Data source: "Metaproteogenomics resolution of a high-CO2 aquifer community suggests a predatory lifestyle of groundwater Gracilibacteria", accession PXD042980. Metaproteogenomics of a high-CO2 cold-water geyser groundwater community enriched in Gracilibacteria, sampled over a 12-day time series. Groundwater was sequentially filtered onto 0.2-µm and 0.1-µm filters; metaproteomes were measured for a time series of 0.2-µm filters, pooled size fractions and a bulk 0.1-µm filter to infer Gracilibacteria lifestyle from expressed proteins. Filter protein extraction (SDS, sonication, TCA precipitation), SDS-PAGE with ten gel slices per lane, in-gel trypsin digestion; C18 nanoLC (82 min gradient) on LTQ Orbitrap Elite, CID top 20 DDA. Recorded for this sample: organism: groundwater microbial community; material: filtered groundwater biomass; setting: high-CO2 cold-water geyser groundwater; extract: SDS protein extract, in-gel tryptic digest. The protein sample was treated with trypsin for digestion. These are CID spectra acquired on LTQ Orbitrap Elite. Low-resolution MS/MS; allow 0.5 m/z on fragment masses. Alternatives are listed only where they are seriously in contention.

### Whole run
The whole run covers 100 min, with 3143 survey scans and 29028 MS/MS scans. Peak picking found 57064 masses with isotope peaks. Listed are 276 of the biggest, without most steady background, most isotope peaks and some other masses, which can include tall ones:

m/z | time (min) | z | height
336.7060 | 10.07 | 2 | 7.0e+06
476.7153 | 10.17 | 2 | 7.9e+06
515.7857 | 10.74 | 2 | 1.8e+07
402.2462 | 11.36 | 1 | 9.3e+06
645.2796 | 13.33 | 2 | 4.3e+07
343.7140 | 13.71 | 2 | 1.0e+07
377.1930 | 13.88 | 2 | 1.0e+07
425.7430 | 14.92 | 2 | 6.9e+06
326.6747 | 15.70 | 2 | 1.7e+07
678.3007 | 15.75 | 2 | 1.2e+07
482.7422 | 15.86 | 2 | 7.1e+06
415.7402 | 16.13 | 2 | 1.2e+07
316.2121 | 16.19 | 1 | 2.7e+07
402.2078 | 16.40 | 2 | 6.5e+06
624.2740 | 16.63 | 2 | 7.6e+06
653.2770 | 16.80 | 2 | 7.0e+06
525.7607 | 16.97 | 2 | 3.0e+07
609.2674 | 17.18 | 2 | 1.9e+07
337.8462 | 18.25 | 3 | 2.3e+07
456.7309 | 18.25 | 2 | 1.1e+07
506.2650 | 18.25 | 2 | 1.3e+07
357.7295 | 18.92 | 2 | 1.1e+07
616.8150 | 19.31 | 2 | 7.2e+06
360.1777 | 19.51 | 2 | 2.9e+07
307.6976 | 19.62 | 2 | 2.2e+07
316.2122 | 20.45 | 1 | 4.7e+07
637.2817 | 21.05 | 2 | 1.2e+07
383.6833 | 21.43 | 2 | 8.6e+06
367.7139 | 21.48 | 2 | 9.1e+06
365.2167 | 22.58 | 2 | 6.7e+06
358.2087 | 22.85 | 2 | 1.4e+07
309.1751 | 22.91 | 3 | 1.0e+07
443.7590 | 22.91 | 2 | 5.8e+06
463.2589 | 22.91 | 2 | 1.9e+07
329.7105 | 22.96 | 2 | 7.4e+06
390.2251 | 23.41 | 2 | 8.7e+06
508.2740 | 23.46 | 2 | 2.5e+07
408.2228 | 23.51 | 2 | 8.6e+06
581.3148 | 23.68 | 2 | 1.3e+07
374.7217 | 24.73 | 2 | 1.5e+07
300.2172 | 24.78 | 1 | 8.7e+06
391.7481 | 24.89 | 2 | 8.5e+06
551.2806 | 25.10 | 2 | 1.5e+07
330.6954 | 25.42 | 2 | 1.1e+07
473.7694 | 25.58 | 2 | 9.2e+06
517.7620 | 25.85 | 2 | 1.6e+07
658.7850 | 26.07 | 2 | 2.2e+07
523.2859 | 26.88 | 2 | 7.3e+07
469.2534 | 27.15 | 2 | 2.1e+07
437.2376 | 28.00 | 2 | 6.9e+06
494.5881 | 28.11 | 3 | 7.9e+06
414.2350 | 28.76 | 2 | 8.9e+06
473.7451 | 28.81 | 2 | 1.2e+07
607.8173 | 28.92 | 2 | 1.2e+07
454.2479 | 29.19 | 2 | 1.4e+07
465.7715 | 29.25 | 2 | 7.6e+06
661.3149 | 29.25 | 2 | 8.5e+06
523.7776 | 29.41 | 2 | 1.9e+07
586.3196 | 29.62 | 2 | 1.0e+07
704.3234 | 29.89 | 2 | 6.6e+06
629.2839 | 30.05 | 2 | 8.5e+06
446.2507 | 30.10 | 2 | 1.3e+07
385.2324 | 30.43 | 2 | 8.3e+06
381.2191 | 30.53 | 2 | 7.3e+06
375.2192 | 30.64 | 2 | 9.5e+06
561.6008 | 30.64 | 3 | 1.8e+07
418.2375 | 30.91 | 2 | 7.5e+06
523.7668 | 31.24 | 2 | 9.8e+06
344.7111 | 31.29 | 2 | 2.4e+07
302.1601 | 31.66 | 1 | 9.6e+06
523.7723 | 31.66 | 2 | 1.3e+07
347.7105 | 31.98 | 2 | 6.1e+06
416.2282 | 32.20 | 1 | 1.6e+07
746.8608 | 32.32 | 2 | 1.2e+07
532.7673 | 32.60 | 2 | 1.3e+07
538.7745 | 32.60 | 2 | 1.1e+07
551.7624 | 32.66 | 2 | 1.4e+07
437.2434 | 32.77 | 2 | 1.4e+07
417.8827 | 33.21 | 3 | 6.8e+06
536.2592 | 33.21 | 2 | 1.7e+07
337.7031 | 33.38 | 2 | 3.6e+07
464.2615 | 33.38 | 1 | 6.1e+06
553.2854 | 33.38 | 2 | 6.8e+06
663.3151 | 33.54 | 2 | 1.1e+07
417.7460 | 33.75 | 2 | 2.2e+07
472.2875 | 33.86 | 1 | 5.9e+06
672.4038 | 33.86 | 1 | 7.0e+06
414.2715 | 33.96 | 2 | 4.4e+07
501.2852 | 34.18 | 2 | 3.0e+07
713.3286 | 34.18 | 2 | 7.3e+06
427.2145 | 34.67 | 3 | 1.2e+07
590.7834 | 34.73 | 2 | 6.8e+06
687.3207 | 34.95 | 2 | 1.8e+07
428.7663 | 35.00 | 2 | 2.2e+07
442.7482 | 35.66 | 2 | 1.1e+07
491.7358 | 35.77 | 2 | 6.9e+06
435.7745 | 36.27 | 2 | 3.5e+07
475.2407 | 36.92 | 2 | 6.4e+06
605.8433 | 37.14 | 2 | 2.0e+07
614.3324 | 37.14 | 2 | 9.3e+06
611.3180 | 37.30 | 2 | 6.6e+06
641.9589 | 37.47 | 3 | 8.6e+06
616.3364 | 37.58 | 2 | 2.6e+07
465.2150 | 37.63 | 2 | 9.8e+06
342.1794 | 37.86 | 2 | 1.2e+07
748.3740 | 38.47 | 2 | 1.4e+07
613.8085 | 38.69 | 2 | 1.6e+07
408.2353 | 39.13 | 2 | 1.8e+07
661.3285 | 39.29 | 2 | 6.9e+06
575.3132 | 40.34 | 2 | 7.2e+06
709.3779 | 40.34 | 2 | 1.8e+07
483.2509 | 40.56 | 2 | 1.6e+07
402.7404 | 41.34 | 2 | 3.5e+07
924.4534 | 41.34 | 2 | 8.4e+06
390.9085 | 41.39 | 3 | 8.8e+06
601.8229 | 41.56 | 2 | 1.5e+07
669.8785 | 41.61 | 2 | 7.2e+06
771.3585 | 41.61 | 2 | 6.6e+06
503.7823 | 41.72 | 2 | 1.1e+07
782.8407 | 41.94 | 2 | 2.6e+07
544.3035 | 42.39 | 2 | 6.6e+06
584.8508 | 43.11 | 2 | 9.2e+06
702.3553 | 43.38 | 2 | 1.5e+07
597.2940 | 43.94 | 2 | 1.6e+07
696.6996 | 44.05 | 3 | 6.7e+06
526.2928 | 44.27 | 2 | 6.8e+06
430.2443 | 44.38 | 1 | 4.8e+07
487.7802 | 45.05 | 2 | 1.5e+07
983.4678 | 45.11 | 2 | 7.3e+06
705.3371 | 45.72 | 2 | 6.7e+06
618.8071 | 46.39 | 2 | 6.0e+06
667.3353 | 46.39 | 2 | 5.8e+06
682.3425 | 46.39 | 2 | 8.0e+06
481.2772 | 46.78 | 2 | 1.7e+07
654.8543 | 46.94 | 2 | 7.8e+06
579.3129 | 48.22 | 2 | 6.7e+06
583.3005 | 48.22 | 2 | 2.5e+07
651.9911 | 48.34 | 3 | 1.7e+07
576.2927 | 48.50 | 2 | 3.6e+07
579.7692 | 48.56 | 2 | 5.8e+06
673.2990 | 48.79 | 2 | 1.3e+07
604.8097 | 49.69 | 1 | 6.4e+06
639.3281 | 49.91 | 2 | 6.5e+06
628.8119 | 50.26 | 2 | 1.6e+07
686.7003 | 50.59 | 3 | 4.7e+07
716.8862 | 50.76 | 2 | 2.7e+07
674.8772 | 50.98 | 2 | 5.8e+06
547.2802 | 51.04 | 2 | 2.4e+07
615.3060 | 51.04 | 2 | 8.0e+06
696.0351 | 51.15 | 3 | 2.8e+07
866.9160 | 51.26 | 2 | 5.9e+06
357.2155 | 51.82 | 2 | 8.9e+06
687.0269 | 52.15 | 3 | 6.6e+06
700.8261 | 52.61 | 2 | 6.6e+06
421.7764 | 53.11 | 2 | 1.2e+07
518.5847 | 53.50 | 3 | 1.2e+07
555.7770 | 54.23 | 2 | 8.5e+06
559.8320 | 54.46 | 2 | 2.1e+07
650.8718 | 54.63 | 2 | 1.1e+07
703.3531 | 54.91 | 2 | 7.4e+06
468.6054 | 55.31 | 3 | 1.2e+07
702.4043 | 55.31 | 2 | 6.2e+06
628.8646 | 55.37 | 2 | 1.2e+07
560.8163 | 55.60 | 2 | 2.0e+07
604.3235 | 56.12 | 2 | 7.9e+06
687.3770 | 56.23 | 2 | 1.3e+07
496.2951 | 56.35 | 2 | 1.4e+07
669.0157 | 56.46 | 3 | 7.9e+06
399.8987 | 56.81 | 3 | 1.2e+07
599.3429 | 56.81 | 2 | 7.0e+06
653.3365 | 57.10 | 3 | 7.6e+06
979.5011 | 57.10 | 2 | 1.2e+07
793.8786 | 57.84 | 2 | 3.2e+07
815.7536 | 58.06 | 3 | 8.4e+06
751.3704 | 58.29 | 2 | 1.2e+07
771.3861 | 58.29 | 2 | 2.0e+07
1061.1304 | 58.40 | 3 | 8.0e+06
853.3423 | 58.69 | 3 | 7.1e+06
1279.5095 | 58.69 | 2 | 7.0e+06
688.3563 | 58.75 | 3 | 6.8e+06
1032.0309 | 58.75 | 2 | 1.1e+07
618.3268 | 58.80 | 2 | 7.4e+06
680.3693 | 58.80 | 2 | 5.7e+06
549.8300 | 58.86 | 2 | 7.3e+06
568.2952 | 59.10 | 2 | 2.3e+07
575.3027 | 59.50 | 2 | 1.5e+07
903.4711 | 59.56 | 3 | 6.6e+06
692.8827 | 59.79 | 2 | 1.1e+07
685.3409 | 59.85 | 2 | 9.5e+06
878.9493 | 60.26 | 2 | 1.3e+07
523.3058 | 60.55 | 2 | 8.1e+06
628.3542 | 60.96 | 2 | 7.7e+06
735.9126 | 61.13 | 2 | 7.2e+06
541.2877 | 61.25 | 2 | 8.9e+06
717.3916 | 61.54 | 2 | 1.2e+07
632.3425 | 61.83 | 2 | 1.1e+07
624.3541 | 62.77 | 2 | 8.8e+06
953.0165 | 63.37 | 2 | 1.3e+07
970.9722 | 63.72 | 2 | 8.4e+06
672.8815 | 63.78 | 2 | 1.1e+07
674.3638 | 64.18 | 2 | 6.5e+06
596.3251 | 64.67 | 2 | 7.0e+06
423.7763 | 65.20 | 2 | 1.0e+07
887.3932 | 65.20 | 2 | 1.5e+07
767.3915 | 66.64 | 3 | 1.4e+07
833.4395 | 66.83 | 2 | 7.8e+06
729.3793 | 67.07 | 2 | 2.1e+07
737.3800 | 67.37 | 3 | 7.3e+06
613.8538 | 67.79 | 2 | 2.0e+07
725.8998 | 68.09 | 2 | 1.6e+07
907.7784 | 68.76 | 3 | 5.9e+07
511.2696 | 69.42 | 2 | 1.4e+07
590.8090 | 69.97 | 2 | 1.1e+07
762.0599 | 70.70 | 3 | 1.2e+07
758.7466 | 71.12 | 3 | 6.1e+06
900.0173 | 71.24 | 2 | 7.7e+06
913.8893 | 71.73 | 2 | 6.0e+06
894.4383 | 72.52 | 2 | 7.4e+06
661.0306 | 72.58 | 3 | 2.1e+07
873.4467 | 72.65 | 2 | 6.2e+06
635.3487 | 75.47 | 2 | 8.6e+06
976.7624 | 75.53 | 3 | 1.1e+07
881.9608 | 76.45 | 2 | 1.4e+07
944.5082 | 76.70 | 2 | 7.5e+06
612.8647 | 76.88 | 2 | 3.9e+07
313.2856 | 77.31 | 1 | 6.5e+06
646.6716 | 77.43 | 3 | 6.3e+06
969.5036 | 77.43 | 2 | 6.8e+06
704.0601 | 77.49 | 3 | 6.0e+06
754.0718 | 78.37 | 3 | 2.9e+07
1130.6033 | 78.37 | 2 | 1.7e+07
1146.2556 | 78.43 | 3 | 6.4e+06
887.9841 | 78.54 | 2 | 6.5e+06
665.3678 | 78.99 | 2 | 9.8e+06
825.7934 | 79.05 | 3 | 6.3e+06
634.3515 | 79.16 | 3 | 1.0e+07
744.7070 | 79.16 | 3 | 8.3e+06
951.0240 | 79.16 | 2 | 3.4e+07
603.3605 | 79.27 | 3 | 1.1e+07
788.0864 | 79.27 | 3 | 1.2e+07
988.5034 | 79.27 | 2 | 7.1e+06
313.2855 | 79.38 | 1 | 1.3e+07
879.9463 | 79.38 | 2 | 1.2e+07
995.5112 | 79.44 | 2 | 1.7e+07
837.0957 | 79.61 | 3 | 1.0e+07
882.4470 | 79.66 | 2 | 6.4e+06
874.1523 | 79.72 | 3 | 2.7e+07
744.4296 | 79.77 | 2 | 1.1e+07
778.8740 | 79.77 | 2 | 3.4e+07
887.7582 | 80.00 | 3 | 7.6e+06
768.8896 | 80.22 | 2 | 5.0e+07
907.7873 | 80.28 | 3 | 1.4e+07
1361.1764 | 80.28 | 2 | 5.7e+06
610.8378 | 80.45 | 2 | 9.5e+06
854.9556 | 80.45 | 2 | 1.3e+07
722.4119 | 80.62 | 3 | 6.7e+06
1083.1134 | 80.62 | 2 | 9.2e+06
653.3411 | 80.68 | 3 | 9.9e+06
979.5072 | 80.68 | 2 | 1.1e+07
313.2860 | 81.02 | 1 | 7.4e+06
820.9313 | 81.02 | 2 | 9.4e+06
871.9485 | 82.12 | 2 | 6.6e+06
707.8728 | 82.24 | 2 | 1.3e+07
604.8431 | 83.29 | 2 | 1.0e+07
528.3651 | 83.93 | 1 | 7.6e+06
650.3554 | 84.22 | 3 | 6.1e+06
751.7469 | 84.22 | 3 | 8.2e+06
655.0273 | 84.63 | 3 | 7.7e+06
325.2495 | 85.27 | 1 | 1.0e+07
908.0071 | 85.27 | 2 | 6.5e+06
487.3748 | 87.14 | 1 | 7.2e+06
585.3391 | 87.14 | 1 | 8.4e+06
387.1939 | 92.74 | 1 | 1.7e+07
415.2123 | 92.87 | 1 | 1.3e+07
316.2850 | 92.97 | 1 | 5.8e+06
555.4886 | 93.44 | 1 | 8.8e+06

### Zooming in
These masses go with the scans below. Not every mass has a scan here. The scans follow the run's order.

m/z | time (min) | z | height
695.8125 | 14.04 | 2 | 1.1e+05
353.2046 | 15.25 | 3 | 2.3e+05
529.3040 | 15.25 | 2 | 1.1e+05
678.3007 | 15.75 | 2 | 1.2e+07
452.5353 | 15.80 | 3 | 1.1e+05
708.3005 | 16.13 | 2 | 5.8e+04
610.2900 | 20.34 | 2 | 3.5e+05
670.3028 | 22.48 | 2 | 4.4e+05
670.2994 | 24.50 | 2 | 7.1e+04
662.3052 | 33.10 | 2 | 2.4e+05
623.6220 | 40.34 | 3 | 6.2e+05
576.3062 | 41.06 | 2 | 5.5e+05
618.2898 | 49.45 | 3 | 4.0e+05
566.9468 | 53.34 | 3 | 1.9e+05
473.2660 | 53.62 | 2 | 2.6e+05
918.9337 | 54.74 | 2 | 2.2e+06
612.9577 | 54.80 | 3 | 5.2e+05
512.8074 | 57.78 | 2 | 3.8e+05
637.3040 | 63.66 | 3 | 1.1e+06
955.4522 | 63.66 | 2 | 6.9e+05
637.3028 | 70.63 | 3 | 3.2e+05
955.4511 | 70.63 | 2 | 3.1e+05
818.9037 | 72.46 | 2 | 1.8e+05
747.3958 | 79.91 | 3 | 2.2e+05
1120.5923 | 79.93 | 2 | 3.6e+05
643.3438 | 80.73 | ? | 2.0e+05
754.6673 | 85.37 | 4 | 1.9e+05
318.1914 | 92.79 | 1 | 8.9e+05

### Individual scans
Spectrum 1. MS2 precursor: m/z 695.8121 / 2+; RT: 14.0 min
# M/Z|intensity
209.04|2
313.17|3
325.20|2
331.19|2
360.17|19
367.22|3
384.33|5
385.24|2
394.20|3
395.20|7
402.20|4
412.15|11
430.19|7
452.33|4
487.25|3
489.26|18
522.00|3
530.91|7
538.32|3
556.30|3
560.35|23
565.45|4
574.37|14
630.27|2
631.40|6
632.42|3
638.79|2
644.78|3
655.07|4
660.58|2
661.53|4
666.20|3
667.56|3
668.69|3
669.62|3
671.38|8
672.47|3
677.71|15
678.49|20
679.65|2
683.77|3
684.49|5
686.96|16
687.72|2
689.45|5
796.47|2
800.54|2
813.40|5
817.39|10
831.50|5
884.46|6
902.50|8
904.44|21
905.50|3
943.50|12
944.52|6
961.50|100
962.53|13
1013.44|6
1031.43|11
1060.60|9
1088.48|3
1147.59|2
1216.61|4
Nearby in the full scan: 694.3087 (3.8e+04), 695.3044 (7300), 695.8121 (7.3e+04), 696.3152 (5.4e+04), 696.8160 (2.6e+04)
Fragment matches: 360.17: y3; 489.26: y4; 560.35: y5; 689.45: y6; 817.39: y7; 904.44: y8; 961.50: y9; 1060.60: y10; 530.91: y10++; 1147.59: y11; 638.79: y12++; 331.19: b4; 430.19: b5; 487.25: b6; 831.50: b9; 902.50: b10; 1031.43: b11; 1088.48: b12; 1216.61: b13; 671.38: y6-H2O; 943.50: y9-H2O; 313.17: b4-H2O; 412.15: b5-H2O; 556.30: b7-H2O; 813.40: b9-H2O; 884.46: b10-H2O; 1013.44: b11-H2O; 402.20: a5; 574.37: b7 or y11++; 686.96: precursor-H2O++; 672.47: y6-H2O 13C; 905.50: y8 13C; 962.53: y9 13C
Possible sequences: {"GGESVGSQEAEGQR": "99%"}

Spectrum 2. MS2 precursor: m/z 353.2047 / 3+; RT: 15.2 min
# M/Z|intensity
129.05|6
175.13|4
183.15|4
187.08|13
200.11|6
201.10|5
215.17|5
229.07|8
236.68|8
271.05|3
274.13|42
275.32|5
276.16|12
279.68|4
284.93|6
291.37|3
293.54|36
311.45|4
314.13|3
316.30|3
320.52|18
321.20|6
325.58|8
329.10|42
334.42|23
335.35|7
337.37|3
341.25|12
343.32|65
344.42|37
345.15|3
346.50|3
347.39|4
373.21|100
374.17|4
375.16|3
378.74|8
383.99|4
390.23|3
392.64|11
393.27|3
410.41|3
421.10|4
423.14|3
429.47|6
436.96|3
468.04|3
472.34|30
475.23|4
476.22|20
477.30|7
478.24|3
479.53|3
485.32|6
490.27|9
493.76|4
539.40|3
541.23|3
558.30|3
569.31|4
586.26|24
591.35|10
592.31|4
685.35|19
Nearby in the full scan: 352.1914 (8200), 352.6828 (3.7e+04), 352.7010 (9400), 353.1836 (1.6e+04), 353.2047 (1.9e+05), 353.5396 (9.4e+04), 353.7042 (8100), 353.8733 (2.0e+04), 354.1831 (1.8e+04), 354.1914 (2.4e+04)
Fragment matches: 175.13: y1; 274.13: y2; 373.21: y3; 187.08: y3++; 472.34: y4; 493.76: y9++; 685.35: b7; 343.32: b7++; 334.42: b7-H2O++; 293.54: b6++ or y5++; 392.64: b8++ or y7-H2O++; 586.26: b6 or y5; 374.17: y3 13C
Possible sequences: {"AALDTNVVVR": "99%"}

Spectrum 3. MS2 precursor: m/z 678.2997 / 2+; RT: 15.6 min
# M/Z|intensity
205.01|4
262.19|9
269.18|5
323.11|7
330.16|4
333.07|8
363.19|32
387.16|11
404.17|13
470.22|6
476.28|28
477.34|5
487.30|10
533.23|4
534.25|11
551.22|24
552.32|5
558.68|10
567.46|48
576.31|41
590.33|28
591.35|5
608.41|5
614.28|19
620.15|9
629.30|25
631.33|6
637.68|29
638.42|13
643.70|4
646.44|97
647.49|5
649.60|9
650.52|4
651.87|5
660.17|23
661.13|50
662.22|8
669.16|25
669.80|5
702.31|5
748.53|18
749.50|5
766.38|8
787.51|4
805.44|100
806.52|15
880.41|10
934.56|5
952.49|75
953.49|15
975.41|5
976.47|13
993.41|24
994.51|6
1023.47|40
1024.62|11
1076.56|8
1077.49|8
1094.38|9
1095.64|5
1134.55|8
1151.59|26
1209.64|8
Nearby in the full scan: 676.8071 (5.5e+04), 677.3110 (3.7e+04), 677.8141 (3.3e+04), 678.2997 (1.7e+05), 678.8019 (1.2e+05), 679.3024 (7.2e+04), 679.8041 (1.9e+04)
Fragment matches: 262.19: y2; 363.19: y3; 476.28: y4; 590.33: y5; 748.53: y7; 805.44: y8; 952.49: y9; 1023.47: y10; 1151.59: y11; 576.31: y11++; 205.01: b2; 333.07: b3; 404.17: b4; 551.22: b5; 608.41: b6; 766.38: b8; 880.41: b9; 993.41: b10; 1094.38: b11; 1209.64: b12; 787.51: y8-H2O; 934.56: y9-H2O; 1134.55: y11-NH3; 567.46: y11-H2O++; 387.16: b4-NH3; 533.23: b5-H2O; 534.25: b5-NH3; 975.41: b10-H2O; 976.47: b10-NH3; 669.16: precursor-H2O++; 477.34: y4 13C; 552.32: b5 13C; 591.35: y5 13C; 749.50: y7 13C; 806.52: y8 13C; 953.49: y9 13C; 994.51: b10 13C; 1024.62: y10 13C
Possible sequences: {"GM[+15.9949]QAM[+15.9949]GSANLTDK": "99%"}

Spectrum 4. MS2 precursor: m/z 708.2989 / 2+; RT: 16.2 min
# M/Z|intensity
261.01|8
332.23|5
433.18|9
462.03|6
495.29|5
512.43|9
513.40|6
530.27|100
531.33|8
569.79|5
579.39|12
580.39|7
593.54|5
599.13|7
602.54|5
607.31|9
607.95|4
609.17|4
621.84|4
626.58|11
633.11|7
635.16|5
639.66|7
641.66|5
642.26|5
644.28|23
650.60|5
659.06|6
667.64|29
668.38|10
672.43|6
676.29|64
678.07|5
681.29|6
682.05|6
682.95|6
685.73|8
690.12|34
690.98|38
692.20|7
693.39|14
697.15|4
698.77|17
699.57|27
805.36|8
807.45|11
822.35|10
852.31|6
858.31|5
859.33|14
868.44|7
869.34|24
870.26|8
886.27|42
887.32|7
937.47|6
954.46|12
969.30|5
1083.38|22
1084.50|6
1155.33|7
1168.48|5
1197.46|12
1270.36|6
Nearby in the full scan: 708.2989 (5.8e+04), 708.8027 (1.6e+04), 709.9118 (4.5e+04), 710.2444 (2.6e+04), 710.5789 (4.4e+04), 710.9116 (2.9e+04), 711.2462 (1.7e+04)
Fragment matches: 261.01: y2; 332.23: y3; 433.18: y4; 530.27: y5; 693.39: y6; 807.45: y7; 954.46: y8; 1083.38: y9; 1197.46: y10; 462.03: b4; 609.17: b5; 886.27: b7; 1155.33: b10; 676.29: y6-NH3; 937.47: y8-NH3; 869.34: b7-NH3; 858.31: a7; 699.57: precursor-H2O++; 531.33: y5 13C; 870.26: b7-NH3 13C; 887.32: b7 13C
Possible sequences: {"MSNEM[+15.9949]NYPTANK": "99%"}

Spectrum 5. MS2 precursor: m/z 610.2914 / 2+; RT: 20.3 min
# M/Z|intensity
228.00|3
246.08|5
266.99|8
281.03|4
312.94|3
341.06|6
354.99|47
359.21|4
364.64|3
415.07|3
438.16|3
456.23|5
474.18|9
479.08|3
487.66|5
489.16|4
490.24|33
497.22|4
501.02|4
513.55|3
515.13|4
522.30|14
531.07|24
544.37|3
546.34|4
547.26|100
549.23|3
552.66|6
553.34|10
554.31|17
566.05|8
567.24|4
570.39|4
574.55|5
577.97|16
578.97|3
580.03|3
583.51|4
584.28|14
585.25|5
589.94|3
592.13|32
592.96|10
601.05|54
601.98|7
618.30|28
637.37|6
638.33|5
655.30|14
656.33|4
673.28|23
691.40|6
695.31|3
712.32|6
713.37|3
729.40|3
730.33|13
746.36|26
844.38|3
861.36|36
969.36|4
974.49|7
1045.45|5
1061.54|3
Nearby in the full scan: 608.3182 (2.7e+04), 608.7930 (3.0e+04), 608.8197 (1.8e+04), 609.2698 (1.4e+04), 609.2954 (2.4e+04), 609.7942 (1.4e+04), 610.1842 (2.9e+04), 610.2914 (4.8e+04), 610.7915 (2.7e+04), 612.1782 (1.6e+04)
Fragment matches: 490.24: y4; 547.26: y5; 618.30: y6; 746.36: y7; 861.36: y8; 1061.54: y10; 359.21: b4; 474.18: b5; 673.28: b7; 730.33: b8; 1045.45: b11; 729.40: y7-NH3; 844.38: y8-NH3; 522.30: y10-H2O++; 456.23: b5-H2O; 584.28: b6-H2O; 655.30: b7-H2O; 712.32: b8-H2O; 601.05: precursor-H2O++
Possible sequences: {"ASSLDQAGPM[+15.9949]AR": "99%"}

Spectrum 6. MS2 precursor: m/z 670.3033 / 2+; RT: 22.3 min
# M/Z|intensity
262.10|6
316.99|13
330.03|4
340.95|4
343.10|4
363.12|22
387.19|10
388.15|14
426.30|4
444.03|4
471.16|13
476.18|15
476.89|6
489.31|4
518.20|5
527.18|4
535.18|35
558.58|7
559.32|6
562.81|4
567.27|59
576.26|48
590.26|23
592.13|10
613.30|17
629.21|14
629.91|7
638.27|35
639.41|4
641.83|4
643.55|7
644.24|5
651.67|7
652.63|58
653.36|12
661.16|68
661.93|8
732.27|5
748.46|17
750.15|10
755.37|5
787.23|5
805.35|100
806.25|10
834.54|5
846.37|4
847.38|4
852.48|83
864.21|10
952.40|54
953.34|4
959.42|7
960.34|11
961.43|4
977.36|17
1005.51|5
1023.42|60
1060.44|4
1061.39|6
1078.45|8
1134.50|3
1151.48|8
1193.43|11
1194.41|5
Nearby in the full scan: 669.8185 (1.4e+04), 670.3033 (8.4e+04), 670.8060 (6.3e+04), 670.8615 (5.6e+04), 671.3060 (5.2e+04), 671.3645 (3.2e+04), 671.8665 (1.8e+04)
Against scan 3, the neutral mass is about 15.99 Da lighter. Recurring here: that scan's y4, y5, y7, y8, y9, y10, y11 and y11++. Shifted by that mass: that scan's b3 to 316.99, b4 to 388.15, b5 to 535.18, b6 to 592.13, b8 to 750.15.
Fragment matches: 262.10: y2; 363.12: y3; 476.18: y4; 590.26: y5; 748.46: y7; 805.35: y8; 952.40: y9; 1023.42: y10; 1151.48: y11; 576.26: y11++; 641.83: y12++; 316.99: b3; 388.15: b4; 535.18: b5; 592.13: b6; 750.15: b8; 864.21: b9; 977.36: b10; 1078.45: b11; 1193.43: b12; 644.24: y6-NH3; 1005.51: y10-H2O; 1134.50: y11-NH3; 567.27: y11-H2O++; 518.20: b5-NH3; 732.27: b8-H2O; 846.37: b9-H2O; 847.38: b9-NH3; 959.42: b10-H2O; 960.34: b10-NH3; 1060.44: b11-H2O; 1061.39: b11-NH3; 806.25: y8 13C; 953.34: y9 13C; 961.43: b10-NH3 13C; 1194.41: b12 13C
Possible sequences: {"GMQAM[+15.9949]GSANLTDK": "99%"}

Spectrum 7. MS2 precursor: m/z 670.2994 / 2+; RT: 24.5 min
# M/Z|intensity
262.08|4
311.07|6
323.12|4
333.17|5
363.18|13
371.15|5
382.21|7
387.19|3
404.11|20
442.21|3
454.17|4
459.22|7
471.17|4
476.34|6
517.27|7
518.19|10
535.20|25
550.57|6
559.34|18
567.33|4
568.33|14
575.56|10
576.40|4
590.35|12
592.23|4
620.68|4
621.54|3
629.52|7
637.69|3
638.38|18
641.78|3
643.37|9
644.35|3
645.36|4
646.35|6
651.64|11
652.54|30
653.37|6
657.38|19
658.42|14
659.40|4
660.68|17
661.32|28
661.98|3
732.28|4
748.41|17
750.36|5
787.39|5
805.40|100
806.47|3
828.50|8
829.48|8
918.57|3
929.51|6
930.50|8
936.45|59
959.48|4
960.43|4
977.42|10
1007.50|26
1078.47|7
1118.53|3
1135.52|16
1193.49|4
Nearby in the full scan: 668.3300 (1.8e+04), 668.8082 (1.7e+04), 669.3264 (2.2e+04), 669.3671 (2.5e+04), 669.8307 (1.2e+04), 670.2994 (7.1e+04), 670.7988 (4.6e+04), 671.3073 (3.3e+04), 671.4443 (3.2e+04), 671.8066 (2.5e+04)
Same precursor as scan 6, but 2 min later. A modification may sit on another residue here, which would move the fragments between the two sites. The peaks in common include scan 6's b12, y2, y3, y4, y5, y7, y8 and y12++.
Fragment matches: 262.08: y2; 363.18: y3; 476.34: y4; 590.35: y5; 748.41: y7; 805.40: y8; 936.45: y9; 1007.50: y10; 1135.52: y11; 568.33: y11++; 641.78: y12++; 333.17: b3; 404.11: b4; 535.20: b5; 592.23: b6; 750.36: b8; 977.42: b10; 1078.47: b11; 1193.49: b12; 459.22: y4-NH3; 643.37: y6-H2O; 787.39: y8-H2O; 1118.53: y11-NH3; 559.34: y11-H2O++; 387.19: b4-NH3; 517.27: b5-H2O; 518.19: b5-NH3; 732.28: b8-H2O; 959.48: b10-H2O; 960.43: b10-NH3; 806.47: y8 13C
Possible sequences: {"GM[+15.9949]QAMGSANLTDK": "90%"}

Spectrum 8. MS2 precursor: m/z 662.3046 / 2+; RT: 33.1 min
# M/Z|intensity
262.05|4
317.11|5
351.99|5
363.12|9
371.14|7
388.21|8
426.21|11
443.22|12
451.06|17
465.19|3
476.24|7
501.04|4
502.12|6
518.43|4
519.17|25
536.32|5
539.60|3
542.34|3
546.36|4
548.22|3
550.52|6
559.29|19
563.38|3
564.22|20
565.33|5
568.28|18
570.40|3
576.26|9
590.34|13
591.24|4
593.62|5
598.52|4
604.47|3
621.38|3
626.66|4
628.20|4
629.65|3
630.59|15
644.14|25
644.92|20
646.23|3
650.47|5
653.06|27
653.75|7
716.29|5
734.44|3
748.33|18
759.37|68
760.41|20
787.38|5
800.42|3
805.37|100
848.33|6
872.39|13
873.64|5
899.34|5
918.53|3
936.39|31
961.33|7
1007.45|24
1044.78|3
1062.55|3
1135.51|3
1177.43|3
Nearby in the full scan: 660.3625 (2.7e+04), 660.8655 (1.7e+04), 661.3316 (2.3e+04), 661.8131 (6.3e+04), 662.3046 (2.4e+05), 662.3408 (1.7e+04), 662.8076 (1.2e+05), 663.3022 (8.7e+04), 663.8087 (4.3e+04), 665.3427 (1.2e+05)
Against scan 7, the neutral mass is about 15.99 Da lighter. Shared peaks include scan 7's y4, y5, y7, y8, y9, y10, y11 and y11++. Moved by the same mass: that scan's b3 to 317.11, b4 to 388.21, b5 to 519.17, b6 to 576.26, b10 to 961.33.
Fragment matches: 262.05: y2; 363.12: y3; 476.24: y4; 590.34: y5; 748.33: y7; 805.37: y8; 936.39: y9; 1007.45: y10; 1135.51: y11; 568.28: y11++; 317.11: b3; 388.21: b4; 519.17: b5; 576.26: b6; 848.33: b9; 961.33: b10; 1062.55: b11; 1177.43: b12; 787.38: y8-H2O; 371.14: b4-NH3; 502.12: b5-NH3; 646.23: b7-NH3; 716.29: b8-H2O; 548.22: a6; 559.29: y11-H2O++ or b6-NH3; 653.06: precursor-H2O++; 591.24: y5 13C
Possible sequences: {"GMQAMGSANLTDK": "99%"}

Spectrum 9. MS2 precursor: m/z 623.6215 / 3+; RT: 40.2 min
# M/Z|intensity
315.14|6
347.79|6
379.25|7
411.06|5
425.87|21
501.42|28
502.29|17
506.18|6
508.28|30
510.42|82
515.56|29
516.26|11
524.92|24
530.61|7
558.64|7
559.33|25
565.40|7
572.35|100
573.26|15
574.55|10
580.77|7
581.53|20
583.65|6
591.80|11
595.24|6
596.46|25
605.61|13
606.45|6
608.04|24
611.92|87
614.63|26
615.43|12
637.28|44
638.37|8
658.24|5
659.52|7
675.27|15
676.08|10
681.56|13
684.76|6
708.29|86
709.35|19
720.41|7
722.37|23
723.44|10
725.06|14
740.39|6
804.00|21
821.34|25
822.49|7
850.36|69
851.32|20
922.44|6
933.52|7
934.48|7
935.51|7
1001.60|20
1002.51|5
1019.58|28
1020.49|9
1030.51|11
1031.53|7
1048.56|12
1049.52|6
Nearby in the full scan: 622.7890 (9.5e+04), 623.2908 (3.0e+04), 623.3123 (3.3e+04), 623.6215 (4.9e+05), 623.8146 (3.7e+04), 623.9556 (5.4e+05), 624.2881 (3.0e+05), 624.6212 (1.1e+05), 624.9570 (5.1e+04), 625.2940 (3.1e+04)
Fragment matches: 379.25: y3; 508.28: y4; 637.28: y5; 708.29: y6; 821.34: y7; 922.44: y8; 1019.58: y9; 510.42: y9++; 574.55: y10++; 559.33: b6; 722.37: b7; 850.36: b8; 425.87: b8++; 1048.56: b10; 524.92: b10++; 581.53: b11++; 681.56: b13++; 501.42: y9-H2O++; 565.40: y10-H2O++; 725.06: y13-H2O++; 1030.51: b10-H2O; 572.35: b11-H2O++; 608.04: b12-H2O++; 638.37: y5 13C; 709.35: y6 13C; 723.44: b7 13C; 822.49: y7 13C; 851.32: b8 13C; 1020.49: y9 13C; 1049.52: b10 13C
Possible sequences: {"M[+15.9949]PSAVGYQPTLAEEM[+15.9949]GR": "99%"}

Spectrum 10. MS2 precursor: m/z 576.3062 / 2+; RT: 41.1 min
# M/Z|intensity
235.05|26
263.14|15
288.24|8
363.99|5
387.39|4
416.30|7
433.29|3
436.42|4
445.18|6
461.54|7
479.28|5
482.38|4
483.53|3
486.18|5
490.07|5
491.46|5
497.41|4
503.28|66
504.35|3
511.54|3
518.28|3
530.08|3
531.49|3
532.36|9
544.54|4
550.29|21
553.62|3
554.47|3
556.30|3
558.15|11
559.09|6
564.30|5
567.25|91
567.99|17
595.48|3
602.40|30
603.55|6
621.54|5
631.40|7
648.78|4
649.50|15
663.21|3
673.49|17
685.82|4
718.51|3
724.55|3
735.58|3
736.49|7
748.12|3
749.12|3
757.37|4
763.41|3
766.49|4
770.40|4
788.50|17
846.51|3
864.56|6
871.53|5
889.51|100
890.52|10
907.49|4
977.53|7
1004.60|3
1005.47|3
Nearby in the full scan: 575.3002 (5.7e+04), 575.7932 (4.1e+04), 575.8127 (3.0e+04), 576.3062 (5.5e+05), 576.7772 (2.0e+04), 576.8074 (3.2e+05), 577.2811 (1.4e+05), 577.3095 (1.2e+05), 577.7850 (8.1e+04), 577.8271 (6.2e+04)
Fragment matches: 288.24: y2; 416.30: y3; 503.28: y4; 602.40: y5; 673.49: y6; 788.50: y7; 889.51: y8; 263.14: b2; 479.28: b4; 550.29: b5; 649.50: b6; 736.49: b7; 864.56: b8; 977.53: b9; 770.40: y7-H2O; 871.53: y8-H2O; 532.36: b5-H2O; 631.40: b6-H2O; 846.51: b8-H2O; 235.05: a2; 567.25: precursor-H2O++; 504.35: y4 13C; 603.55: y5 13C; 890.52: y8 13C
Possible sequences: {"YVTDAVSQIR": "99%"}

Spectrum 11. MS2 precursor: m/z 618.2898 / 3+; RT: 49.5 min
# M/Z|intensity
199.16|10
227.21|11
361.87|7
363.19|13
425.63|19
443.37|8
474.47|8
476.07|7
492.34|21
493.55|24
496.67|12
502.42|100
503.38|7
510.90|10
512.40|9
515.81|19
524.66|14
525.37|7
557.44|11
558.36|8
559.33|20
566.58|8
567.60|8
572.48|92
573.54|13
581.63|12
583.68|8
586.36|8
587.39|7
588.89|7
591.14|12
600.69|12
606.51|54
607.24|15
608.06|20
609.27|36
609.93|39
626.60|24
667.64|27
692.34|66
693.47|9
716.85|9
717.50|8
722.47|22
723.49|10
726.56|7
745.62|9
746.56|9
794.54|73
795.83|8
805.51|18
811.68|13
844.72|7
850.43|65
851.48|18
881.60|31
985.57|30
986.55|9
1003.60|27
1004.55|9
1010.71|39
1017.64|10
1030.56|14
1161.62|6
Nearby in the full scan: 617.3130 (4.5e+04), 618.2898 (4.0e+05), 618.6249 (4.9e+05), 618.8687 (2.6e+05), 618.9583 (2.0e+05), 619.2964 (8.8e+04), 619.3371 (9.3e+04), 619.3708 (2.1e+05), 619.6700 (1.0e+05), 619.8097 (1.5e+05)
Against scan 9, this peptide measures about 16.00 Da lighter. Recurring here: scan 9's b6, b7, b8 and b11++. Moved by the same mass: scan 9's y3 to 363.19, y4 to 492.34, y6 to 692.34, y7 to 805.51, y9 to 1003.60.
Fragment matches: 363.19: y3; 492.34: y4; 692.34: y6; 805.51: y7; 1003.60: y9; 566.58: y10++; 559.33: b6; 722.47: b7; 361.87: b7++; 850.43: b8; 1161.62: b11; 581.63: b11++; 811.68: b15++; 557.44: y10-H2O++; 844.72: y16-H2O++; 227.21: b2-H2O; 1030.56: b10-H2O; 515.81: b10-H2O++; 572.48: b11-H2O++; 608.06: b12-H2O++; 502.42: y9++ or b5; 693.47: y6 13C; 723.49: b7 13C; 851.48: b8 13C; 1004.55: y9 13C
Possible sequences: {"M[+15.9949]PSAVGYQPTLAEEMGR": "99%"}

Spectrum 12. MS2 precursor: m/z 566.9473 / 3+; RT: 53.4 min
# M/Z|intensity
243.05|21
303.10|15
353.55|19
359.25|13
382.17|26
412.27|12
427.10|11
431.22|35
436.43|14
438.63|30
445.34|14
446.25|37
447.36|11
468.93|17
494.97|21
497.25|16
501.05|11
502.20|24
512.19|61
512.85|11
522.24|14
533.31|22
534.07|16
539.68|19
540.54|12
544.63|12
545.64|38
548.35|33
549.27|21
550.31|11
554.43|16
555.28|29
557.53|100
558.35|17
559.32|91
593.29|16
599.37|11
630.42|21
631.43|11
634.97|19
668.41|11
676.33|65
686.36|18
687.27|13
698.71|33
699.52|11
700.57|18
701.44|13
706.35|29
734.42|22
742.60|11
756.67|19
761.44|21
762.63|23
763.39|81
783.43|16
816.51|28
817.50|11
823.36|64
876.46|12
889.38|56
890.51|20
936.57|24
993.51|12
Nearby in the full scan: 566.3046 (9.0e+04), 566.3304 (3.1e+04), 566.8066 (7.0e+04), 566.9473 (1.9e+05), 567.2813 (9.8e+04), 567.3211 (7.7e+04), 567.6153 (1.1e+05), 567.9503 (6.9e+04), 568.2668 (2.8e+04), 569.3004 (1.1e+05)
Fragment matches: 303.10: y3; 431.22: y4; 502.20: y5; 559.32: y6; 706.35: y7; 763.39: y8; 382.17: y8++; 876.46: y9; 438.63: y9++; 512.19: y10++; 676.33: b6; 823.36: b7; 412.27: b7++; 936.57: b8; 468.93: b8++; 993.51: b9; 497.25: b9++; 599.37: b11++; 634.97: b12++; 698.71: b13++; 734.42: b14++
Possible sequences: {"KDFDAVFLGM[+15.9949]GAQAGR": "99%"}

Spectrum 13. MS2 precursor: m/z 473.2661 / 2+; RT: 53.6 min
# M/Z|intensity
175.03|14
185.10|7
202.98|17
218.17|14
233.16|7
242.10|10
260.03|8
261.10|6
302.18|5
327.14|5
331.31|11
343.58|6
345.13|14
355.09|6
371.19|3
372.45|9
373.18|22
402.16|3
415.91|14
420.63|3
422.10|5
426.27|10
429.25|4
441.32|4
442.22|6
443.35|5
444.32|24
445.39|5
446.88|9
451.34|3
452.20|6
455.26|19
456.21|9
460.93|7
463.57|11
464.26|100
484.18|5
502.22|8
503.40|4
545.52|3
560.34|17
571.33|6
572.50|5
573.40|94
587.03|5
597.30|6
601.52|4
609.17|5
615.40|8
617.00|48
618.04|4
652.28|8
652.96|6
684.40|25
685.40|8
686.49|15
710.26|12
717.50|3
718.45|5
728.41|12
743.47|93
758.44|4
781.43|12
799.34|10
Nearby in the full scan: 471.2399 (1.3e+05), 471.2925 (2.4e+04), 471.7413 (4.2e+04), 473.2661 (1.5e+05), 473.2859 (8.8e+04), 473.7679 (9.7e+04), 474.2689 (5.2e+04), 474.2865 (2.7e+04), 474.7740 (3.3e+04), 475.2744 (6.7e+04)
Fragment matches: 218.17: y2; 331.31: y3; 444.32: y4; 573.40: y5; 686.49: y6; 743.47: y7; 372.45: y7++; 415.91: y8++; 202.98: b2; 260.03: b3; 373.18: b4; 502.22: b5; 615.40: b6; 728.41: b7; 799.34: b8; 185.10: b2-H2O; 242.10: b3-H2O; 355.09: b4-H2O; 484.18: b5-H2O; 597.30: b6-H2O; 781.43: b8-H2O; 175.03: a2; 464.26: precursor-H2O++; 445.39: y4 13C
Possible sequences: {"DSGLELLAK": "99%"}

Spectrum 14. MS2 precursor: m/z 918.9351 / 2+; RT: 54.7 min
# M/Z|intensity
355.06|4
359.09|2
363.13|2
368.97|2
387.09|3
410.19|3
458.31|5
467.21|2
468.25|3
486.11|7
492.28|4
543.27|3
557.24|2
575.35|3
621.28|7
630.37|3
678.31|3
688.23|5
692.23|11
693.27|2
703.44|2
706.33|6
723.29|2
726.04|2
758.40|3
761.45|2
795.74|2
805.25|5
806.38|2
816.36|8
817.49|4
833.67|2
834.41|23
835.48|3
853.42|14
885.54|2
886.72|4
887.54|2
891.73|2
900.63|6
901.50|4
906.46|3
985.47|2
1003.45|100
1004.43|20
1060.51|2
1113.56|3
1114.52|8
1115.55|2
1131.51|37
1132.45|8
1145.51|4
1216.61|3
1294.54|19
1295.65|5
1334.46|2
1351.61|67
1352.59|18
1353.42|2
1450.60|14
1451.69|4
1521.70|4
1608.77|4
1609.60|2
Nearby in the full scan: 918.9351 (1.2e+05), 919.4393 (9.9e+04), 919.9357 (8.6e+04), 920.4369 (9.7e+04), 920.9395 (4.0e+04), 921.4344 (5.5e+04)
Compared with scan 11, this peptide measures about 15.99 Da lighter. Shared peaks include that scan's y3, y4, y6, y7 and y9. Moved by the same mass: scan 11's b6 to 543.27, b7 to 706.33, b8 to 834.41, b11 to 1145.51.
Fragment matches: 363.13: y3; 492.28: y4; 621.28: y5; 692.23: y6; 805.25: y7; 906.46: y8; 1003.45: y9; 1131.51: y10; 1294.54: y11; 1351.61: y12; 1450.60: y13; 726.04: y13++; 1521.70: y14; 761.45: y14++; 1608.77: y15; 853.42: y16++; 387.09: b4; 486.11: b5; 543.27: b6; 706.33: b7; 834.41: b8; 1145.51: b11; 1216.61: b12; 985.47: y9-H2O; 1113.56: y10-H2O; 1114.52: y10-NH3; 557.24: y10-H2O++; 468.25: b5-H2O; 688.23: b7-H2O; 816.36: b8-H2O; 359.09: a4; 458.31: a5; 678.31: a7; 693.27: y6 13C; 817.49: b8-H2O 13C; 835.48: b8 13C; 1004.43: y9 13C; 1115.55: y10-NH3 13C; 1132.45: y10 13C; 1295.65: y11 13C; 1352.59: y12 13C; 1451.69: y13 13C; 1609.60: y15 13C
Possible sequences: {"MPSAVGYQPTLAEEMGR": "99%"}

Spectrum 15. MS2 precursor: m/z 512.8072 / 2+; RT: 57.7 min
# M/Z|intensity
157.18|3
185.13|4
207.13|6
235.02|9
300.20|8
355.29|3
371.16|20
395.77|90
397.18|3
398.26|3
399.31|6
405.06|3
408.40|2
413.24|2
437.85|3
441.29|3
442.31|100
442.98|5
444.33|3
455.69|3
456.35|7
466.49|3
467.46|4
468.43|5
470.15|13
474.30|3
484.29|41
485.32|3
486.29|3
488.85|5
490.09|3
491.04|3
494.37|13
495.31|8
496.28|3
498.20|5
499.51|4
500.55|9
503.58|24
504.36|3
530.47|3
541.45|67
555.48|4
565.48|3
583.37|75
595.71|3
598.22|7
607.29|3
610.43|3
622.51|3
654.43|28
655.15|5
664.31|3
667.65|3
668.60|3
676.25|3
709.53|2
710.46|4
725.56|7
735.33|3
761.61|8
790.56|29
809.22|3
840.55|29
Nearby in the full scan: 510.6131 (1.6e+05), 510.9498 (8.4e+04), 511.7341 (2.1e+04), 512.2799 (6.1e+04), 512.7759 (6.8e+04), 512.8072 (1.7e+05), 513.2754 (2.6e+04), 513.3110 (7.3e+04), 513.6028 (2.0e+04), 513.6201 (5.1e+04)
Fragment matches: 442.31: y4; 541.45: y5; 654.43: y6; 725.56: y7; 840.55: y8; 185.13: b2; 300.20: b3; 371.16: b4; 484.29: b5; 583.37: b6; 456.35: a5; 485.32: b5 13C
Possible sequences: {"AIDALVPIGR": "65%"}

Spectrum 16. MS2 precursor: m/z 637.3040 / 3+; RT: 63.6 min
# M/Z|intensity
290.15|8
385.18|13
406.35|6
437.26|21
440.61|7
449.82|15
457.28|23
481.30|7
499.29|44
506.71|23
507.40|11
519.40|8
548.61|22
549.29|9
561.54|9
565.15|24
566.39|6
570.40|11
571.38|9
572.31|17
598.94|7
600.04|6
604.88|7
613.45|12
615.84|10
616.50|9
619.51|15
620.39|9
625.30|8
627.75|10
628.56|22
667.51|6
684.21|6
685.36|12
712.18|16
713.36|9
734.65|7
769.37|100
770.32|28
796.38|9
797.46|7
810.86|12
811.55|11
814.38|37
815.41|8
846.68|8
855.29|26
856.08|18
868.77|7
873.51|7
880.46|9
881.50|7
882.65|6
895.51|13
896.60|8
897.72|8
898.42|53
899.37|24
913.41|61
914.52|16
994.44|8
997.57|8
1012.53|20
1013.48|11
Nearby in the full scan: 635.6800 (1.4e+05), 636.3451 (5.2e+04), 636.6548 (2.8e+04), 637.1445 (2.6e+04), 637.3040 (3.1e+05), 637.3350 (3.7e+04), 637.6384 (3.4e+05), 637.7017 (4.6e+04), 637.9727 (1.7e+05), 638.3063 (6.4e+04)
Fragment matches: 290.15: y2; 437.26: y3; 565.15: y4; 712.18: y5; 769.37: y6; 385.18: y6++; 898.42: y7; 449.82: y7++; 997.57: y8; 499.29: y8++; 548.61: y9++; 613.45: y10++; 855.29: y14++; 572.31: b5; 685.36: b6; 814.38: b7; 913.41: b8; 457.28: b8++; 1012.53: b9; 506.71: b9++; 810.86: b14++; 796.38: b7-H2O; 994.44: b9-H2O; 713.36: y5 13C; 770.32: y6 13C; 815.41: b7 13C; 899.37: y7 13C; 914.52: b8 13C; 1013.48: b9 13C
Possible sequences: {"SLQNELEVVEGM[+15.9949]QFDR": "99%"}

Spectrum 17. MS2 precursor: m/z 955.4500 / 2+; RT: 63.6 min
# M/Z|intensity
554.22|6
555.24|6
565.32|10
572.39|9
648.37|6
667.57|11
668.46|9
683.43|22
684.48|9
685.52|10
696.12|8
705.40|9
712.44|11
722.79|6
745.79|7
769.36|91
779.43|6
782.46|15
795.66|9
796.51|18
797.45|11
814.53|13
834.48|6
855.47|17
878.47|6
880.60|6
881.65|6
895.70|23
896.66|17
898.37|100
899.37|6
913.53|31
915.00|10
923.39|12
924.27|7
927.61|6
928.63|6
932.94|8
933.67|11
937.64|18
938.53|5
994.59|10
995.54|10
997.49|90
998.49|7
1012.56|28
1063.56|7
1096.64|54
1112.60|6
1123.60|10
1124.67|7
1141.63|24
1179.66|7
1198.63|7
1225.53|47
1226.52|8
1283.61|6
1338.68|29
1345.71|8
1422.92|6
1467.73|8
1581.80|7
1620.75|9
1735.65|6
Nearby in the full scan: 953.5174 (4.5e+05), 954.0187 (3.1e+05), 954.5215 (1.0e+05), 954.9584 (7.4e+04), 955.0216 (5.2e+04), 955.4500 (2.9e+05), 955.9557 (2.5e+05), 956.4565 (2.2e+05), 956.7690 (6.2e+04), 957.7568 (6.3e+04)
Same neutral mass as scan 16, in a different charge state and at about the same time. Shared peaks include scan 16's b8, b9, y4, y5, y6, y7, y8 and y14++.
Fragment matches: 565.32: y4; 712.44: y5; 769.36: y6; 898.37: y7; 997.49: y8; 1096.64: y9; 1225.53: y10; 1338.68: y11; 1467.73: y12; 1581.80: y13; 855.47: y14++; 572.39: b5; 685.52: b6; 814.53: b7; 913.53: b8; 1012.56: b9; 1141.63: b10; 1198.63: b11; 1345.71: b12; 1620.75: b14; 782.46: y13-H2O++; 554.22: b5-H2O; 555.24: b5-NH3; 796.51: b7-H2O; 994.59: b9-H2O; 995.54: b9-NH3; 1123.60: b10-H2O; 899.37: y7 13C; 998.49: y8 13C; 1226.52: y10 13C
Possible sequences: {"SLQNELEVVEGM[+15.9949]QFDR": "99%"}

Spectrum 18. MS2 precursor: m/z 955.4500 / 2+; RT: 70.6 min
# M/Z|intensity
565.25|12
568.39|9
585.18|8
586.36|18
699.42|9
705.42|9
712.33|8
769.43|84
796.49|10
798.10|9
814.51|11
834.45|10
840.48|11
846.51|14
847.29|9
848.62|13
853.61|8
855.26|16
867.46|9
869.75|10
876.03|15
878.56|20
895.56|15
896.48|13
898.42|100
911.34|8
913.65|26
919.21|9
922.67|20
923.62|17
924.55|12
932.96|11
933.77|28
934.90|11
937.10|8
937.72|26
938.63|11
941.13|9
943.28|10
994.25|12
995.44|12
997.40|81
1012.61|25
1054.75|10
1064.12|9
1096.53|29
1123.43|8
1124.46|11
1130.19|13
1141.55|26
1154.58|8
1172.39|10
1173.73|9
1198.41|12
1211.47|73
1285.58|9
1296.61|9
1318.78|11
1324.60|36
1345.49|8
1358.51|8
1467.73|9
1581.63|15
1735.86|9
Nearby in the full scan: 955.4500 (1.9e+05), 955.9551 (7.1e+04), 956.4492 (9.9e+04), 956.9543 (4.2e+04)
The same precursor as scan 17, but 7 min later. Recurring here: that scan's y4, y5, y6, y7, y8, y9, y12 and y13.
Fragment matches: 565.25: y4; 712.33: y5; 769.43: y6; 898.42: y7; 997.40: y8; 1096.53: y9; 1467.73: y12; 1581.63: y13; 814.51: b7; 913.65: b8; 1012.61: b9; 1141.55: b10; 1345.49: b12; 1735.86: b15; 796.49: b7-H2O; 895.56: b8-H2O
Possible sequences: {"SLQNELEVVEGM[+15.9949]QFDR": "99%"}

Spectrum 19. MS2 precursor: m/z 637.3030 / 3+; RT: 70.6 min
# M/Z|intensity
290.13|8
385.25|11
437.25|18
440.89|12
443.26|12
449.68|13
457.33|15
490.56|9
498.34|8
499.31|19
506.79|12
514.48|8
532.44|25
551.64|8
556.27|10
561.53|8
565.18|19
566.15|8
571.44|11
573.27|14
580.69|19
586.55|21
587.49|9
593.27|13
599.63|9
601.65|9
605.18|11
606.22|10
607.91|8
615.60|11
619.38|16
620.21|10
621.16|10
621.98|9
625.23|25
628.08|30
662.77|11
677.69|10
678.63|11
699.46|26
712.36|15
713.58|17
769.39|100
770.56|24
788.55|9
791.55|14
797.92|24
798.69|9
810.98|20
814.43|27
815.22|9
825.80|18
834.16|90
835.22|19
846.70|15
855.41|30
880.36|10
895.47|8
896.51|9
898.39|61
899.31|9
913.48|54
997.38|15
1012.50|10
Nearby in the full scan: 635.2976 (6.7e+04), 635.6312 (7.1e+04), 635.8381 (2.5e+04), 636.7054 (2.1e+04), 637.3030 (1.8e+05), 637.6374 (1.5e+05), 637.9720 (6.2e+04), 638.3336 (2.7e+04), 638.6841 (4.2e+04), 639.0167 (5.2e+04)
The same neutral mass as scan 17, at another charge, but 7 min later. Shared peaks include that scan's b8, b9, y4, y5, y6, y7, y8 and y14++.
Fragment matches: 290.13: y2; 437.25: y3; 565.18: y4; 712.36: y5; 769.39: y6; 898.39: y7; 997.38: y8; 499.31: y8++; 791.55: y13++; 855.41: y14++; 443.26: b4; 814.43: b7; 913.48: b8; 457.33: b8++; 1012.50: b9; 506.79: b9++; 571.44: b10++; 810.98: b14++; 880.36: y7-H2O; 895.47: b8-H2O; 566.15: y4 13C; 770.56: y6 13C; 899.31: y7 13C
Possible sequences: {"SLQNELEVVEGM[+15.9949]QFDR": "98%"}

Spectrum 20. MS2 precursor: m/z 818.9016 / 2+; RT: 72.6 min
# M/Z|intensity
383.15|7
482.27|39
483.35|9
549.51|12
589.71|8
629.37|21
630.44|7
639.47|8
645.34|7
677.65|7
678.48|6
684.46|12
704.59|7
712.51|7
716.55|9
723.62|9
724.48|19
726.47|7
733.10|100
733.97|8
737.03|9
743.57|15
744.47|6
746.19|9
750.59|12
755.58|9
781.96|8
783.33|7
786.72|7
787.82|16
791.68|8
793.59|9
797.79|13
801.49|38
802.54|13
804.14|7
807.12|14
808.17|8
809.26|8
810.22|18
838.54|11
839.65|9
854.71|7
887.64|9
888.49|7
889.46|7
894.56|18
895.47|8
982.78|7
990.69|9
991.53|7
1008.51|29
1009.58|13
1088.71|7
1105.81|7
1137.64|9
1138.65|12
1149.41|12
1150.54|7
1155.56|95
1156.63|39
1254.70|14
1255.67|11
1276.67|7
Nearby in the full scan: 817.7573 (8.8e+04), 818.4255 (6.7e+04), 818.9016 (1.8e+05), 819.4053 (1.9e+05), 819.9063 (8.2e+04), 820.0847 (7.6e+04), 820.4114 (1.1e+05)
Fragment matches: 549.51: y4; 894.56: y7; 1008.51: y8; 1155.56: y9; 1254.70: y10; 684.46: y11++; 733.10: y12++; 383.15: b4; 482.27: b5; 629.37: b6; 743.57: b7; 1137.64: y9-H2O; 726.47: b7-NH3; 810.22: precursor-H2O++; 483.35: b5 13C; 630.44: b6 13C; 744.47: b7 13C; 895.47: y7 13C; 1009.58: y8 13C; 1156.63: y9 13C; 1255.67: y10 13C
Possible sequences: {"GDPLVFNTDEFLNR": "99%"}

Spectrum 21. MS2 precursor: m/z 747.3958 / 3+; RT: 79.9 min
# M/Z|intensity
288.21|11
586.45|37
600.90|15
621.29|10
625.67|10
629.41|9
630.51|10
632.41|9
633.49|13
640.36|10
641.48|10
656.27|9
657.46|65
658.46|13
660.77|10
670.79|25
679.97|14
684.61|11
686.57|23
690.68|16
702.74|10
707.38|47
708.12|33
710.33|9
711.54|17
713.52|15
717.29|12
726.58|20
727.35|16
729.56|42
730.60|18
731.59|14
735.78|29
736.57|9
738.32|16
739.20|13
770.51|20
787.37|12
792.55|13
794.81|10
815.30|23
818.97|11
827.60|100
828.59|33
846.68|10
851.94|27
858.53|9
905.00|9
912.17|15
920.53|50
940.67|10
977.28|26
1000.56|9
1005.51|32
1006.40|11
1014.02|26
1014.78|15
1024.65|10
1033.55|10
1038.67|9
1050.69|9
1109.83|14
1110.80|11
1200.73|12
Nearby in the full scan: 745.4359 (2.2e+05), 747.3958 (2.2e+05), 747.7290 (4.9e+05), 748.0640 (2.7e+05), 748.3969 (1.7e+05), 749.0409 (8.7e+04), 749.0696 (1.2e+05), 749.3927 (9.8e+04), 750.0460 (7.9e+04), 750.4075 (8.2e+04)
Fragment matches: 288.21: y2; 586.45: y5; 657.46: y6; 770.51: y7; 827.60: y8; 940.67: y9; 713.52: y14++; 1014.02: y19++; 1000.56: b9; 707.38: b13++; 792.55: b15++; 920.53: b18++; 977.28: b19++; 1033.55: b20++; 818.97: b16-H2O++; 1024.65: b20-H2O++; 658.46: y6 13C; 828.59: y8 13C
Possible sequences: {"VNPIDFENAEGNLGLANALLR": "99%"}

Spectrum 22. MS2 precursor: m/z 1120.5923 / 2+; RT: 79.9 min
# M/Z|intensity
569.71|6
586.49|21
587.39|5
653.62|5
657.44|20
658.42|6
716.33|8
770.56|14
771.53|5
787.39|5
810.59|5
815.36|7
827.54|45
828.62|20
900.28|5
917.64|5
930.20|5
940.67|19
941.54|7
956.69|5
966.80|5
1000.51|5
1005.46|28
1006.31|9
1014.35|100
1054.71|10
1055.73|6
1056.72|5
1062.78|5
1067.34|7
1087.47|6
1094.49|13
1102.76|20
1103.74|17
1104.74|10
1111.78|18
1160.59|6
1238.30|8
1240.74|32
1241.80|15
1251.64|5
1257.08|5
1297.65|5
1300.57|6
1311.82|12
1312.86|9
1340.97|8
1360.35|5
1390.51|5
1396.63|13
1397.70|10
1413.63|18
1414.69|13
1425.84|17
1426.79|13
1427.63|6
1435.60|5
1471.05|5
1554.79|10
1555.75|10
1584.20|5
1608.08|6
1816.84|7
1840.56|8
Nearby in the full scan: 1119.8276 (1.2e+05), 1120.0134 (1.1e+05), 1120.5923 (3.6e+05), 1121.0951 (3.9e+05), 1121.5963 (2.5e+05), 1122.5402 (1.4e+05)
The same neutral mass as scan 21, at another charge and at about the same time. Recurring here: scan 21's b9, y5, y6, y7, y8, y9 and y19++.
Fragment matches: 586.49: y5; 657.44: y6; 770.56: y7; 827.54: y8; 940.67: y9; 1054.71: y10; 1240.74: y12; 1311.82: y13; 1425.84: y14; 1554.79: y15; 1816.84: y17; 1014.35: y19++; 815.36: b7; 1000.51: b9; 1300.57: b12; 1413.63: b13; 810.59: y8-NH3; 1396.63: b13-NH3; 787.39: a7; 587.39: y5 13C; 771.53: y7 13C; 828.62: y8 13C; 941.54: y9 13C; 1055.73: y10 13C; 1241.80: y12 13C; 1312.86: y13 13C; 1397.70: b13-NH3 13C; 1414.69: b13 13C; 1426.79: y14 13C; 1555.75: y15 13C
Possible sequences: {"VNPIDFENAEGNLGLANALLR": "99%"}

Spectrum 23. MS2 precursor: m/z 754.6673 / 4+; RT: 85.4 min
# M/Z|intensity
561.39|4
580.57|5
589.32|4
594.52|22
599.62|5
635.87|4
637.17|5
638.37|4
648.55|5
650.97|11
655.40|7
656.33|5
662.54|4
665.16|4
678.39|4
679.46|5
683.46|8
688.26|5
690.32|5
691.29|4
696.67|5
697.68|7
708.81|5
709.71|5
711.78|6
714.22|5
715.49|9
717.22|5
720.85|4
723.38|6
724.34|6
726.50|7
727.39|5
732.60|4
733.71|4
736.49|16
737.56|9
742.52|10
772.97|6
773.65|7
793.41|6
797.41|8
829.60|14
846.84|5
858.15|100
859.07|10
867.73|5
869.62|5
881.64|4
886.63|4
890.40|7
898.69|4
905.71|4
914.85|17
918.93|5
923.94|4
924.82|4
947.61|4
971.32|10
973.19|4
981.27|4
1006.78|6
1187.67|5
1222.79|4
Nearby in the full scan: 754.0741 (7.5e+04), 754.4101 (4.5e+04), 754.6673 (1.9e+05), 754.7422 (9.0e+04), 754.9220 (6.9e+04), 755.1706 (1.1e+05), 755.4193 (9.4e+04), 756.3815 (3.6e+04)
Fragment matches: 715.49: y12++; 829.60: y14++; 890.40: b7; 594.52: b10++ or y10++; 650.97: b11++ or y11++; 858.15: y15++ or b15++; 914.85: b16++ or y16++; 971.32: y17++ or y8
Possible sequences: {"YKELQDIIAILGLDELSEEDRLLVAR as its M+1 isotope": "99%"}

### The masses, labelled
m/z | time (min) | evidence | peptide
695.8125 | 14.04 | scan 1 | GGESVGSQEAEGQR
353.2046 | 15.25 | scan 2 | AALDTNVVVR
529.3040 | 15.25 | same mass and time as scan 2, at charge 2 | AALDTNVVVR
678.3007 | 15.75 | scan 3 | GM[+15.9949]QAM[+15.9949]GSANLTDK
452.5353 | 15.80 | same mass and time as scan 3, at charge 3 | GM[+15.9949]QAM[+15.9949]GSANLTDK
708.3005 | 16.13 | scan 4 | MSNEM[+15.9949]NYPTANK
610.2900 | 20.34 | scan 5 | ASSLDQAGPM[+15.9949]AR
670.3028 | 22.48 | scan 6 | GMQAM[+15.9949]GSANLTDK
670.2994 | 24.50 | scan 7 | GM[+15.9949]QAMGSANLTDK
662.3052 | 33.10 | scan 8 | GMQAMGSANLTDK
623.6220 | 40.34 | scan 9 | M[+15.9949]PSAVGYQPTLAEEM[+15.9949]GR
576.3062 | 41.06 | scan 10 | YVTDAVSQIR
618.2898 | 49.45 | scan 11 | M[+15.9949]PSAVGYQPTLAEEMGR
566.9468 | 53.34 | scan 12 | KDFDAVFLGM[+15.9949]GAQAGR
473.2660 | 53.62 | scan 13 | DSGLELLAK
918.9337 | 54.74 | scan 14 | MPSAVGYQPTLAEEMGR
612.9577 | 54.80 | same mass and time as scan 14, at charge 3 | MPSAVGYQPTLAEEMGR
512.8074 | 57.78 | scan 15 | AIDALVPIGR (uncertain)
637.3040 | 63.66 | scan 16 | SLQNELEVVEGM[+15.9949]QFDR
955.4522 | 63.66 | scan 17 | SLQNELEVVEGM[+15.9949]QFDR
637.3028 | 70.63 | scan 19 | SLQNELEVVEGM[+15.9949]QFDR
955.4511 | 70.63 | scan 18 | SLQNELEVVEGM[+15.9949]QFDR
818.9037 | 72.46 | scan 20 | GDPLVFNTDEFLNR
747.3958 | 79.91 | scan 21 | VNPIDFENAEGNLGLANALLR
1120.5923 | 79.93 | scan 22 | VNPIDFENAEGNLGLANALLR
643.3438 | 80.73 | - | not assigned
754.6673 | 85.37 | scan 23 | YKELQDIIAILGLDELSEEDRLLVAR as its M+1 isotope
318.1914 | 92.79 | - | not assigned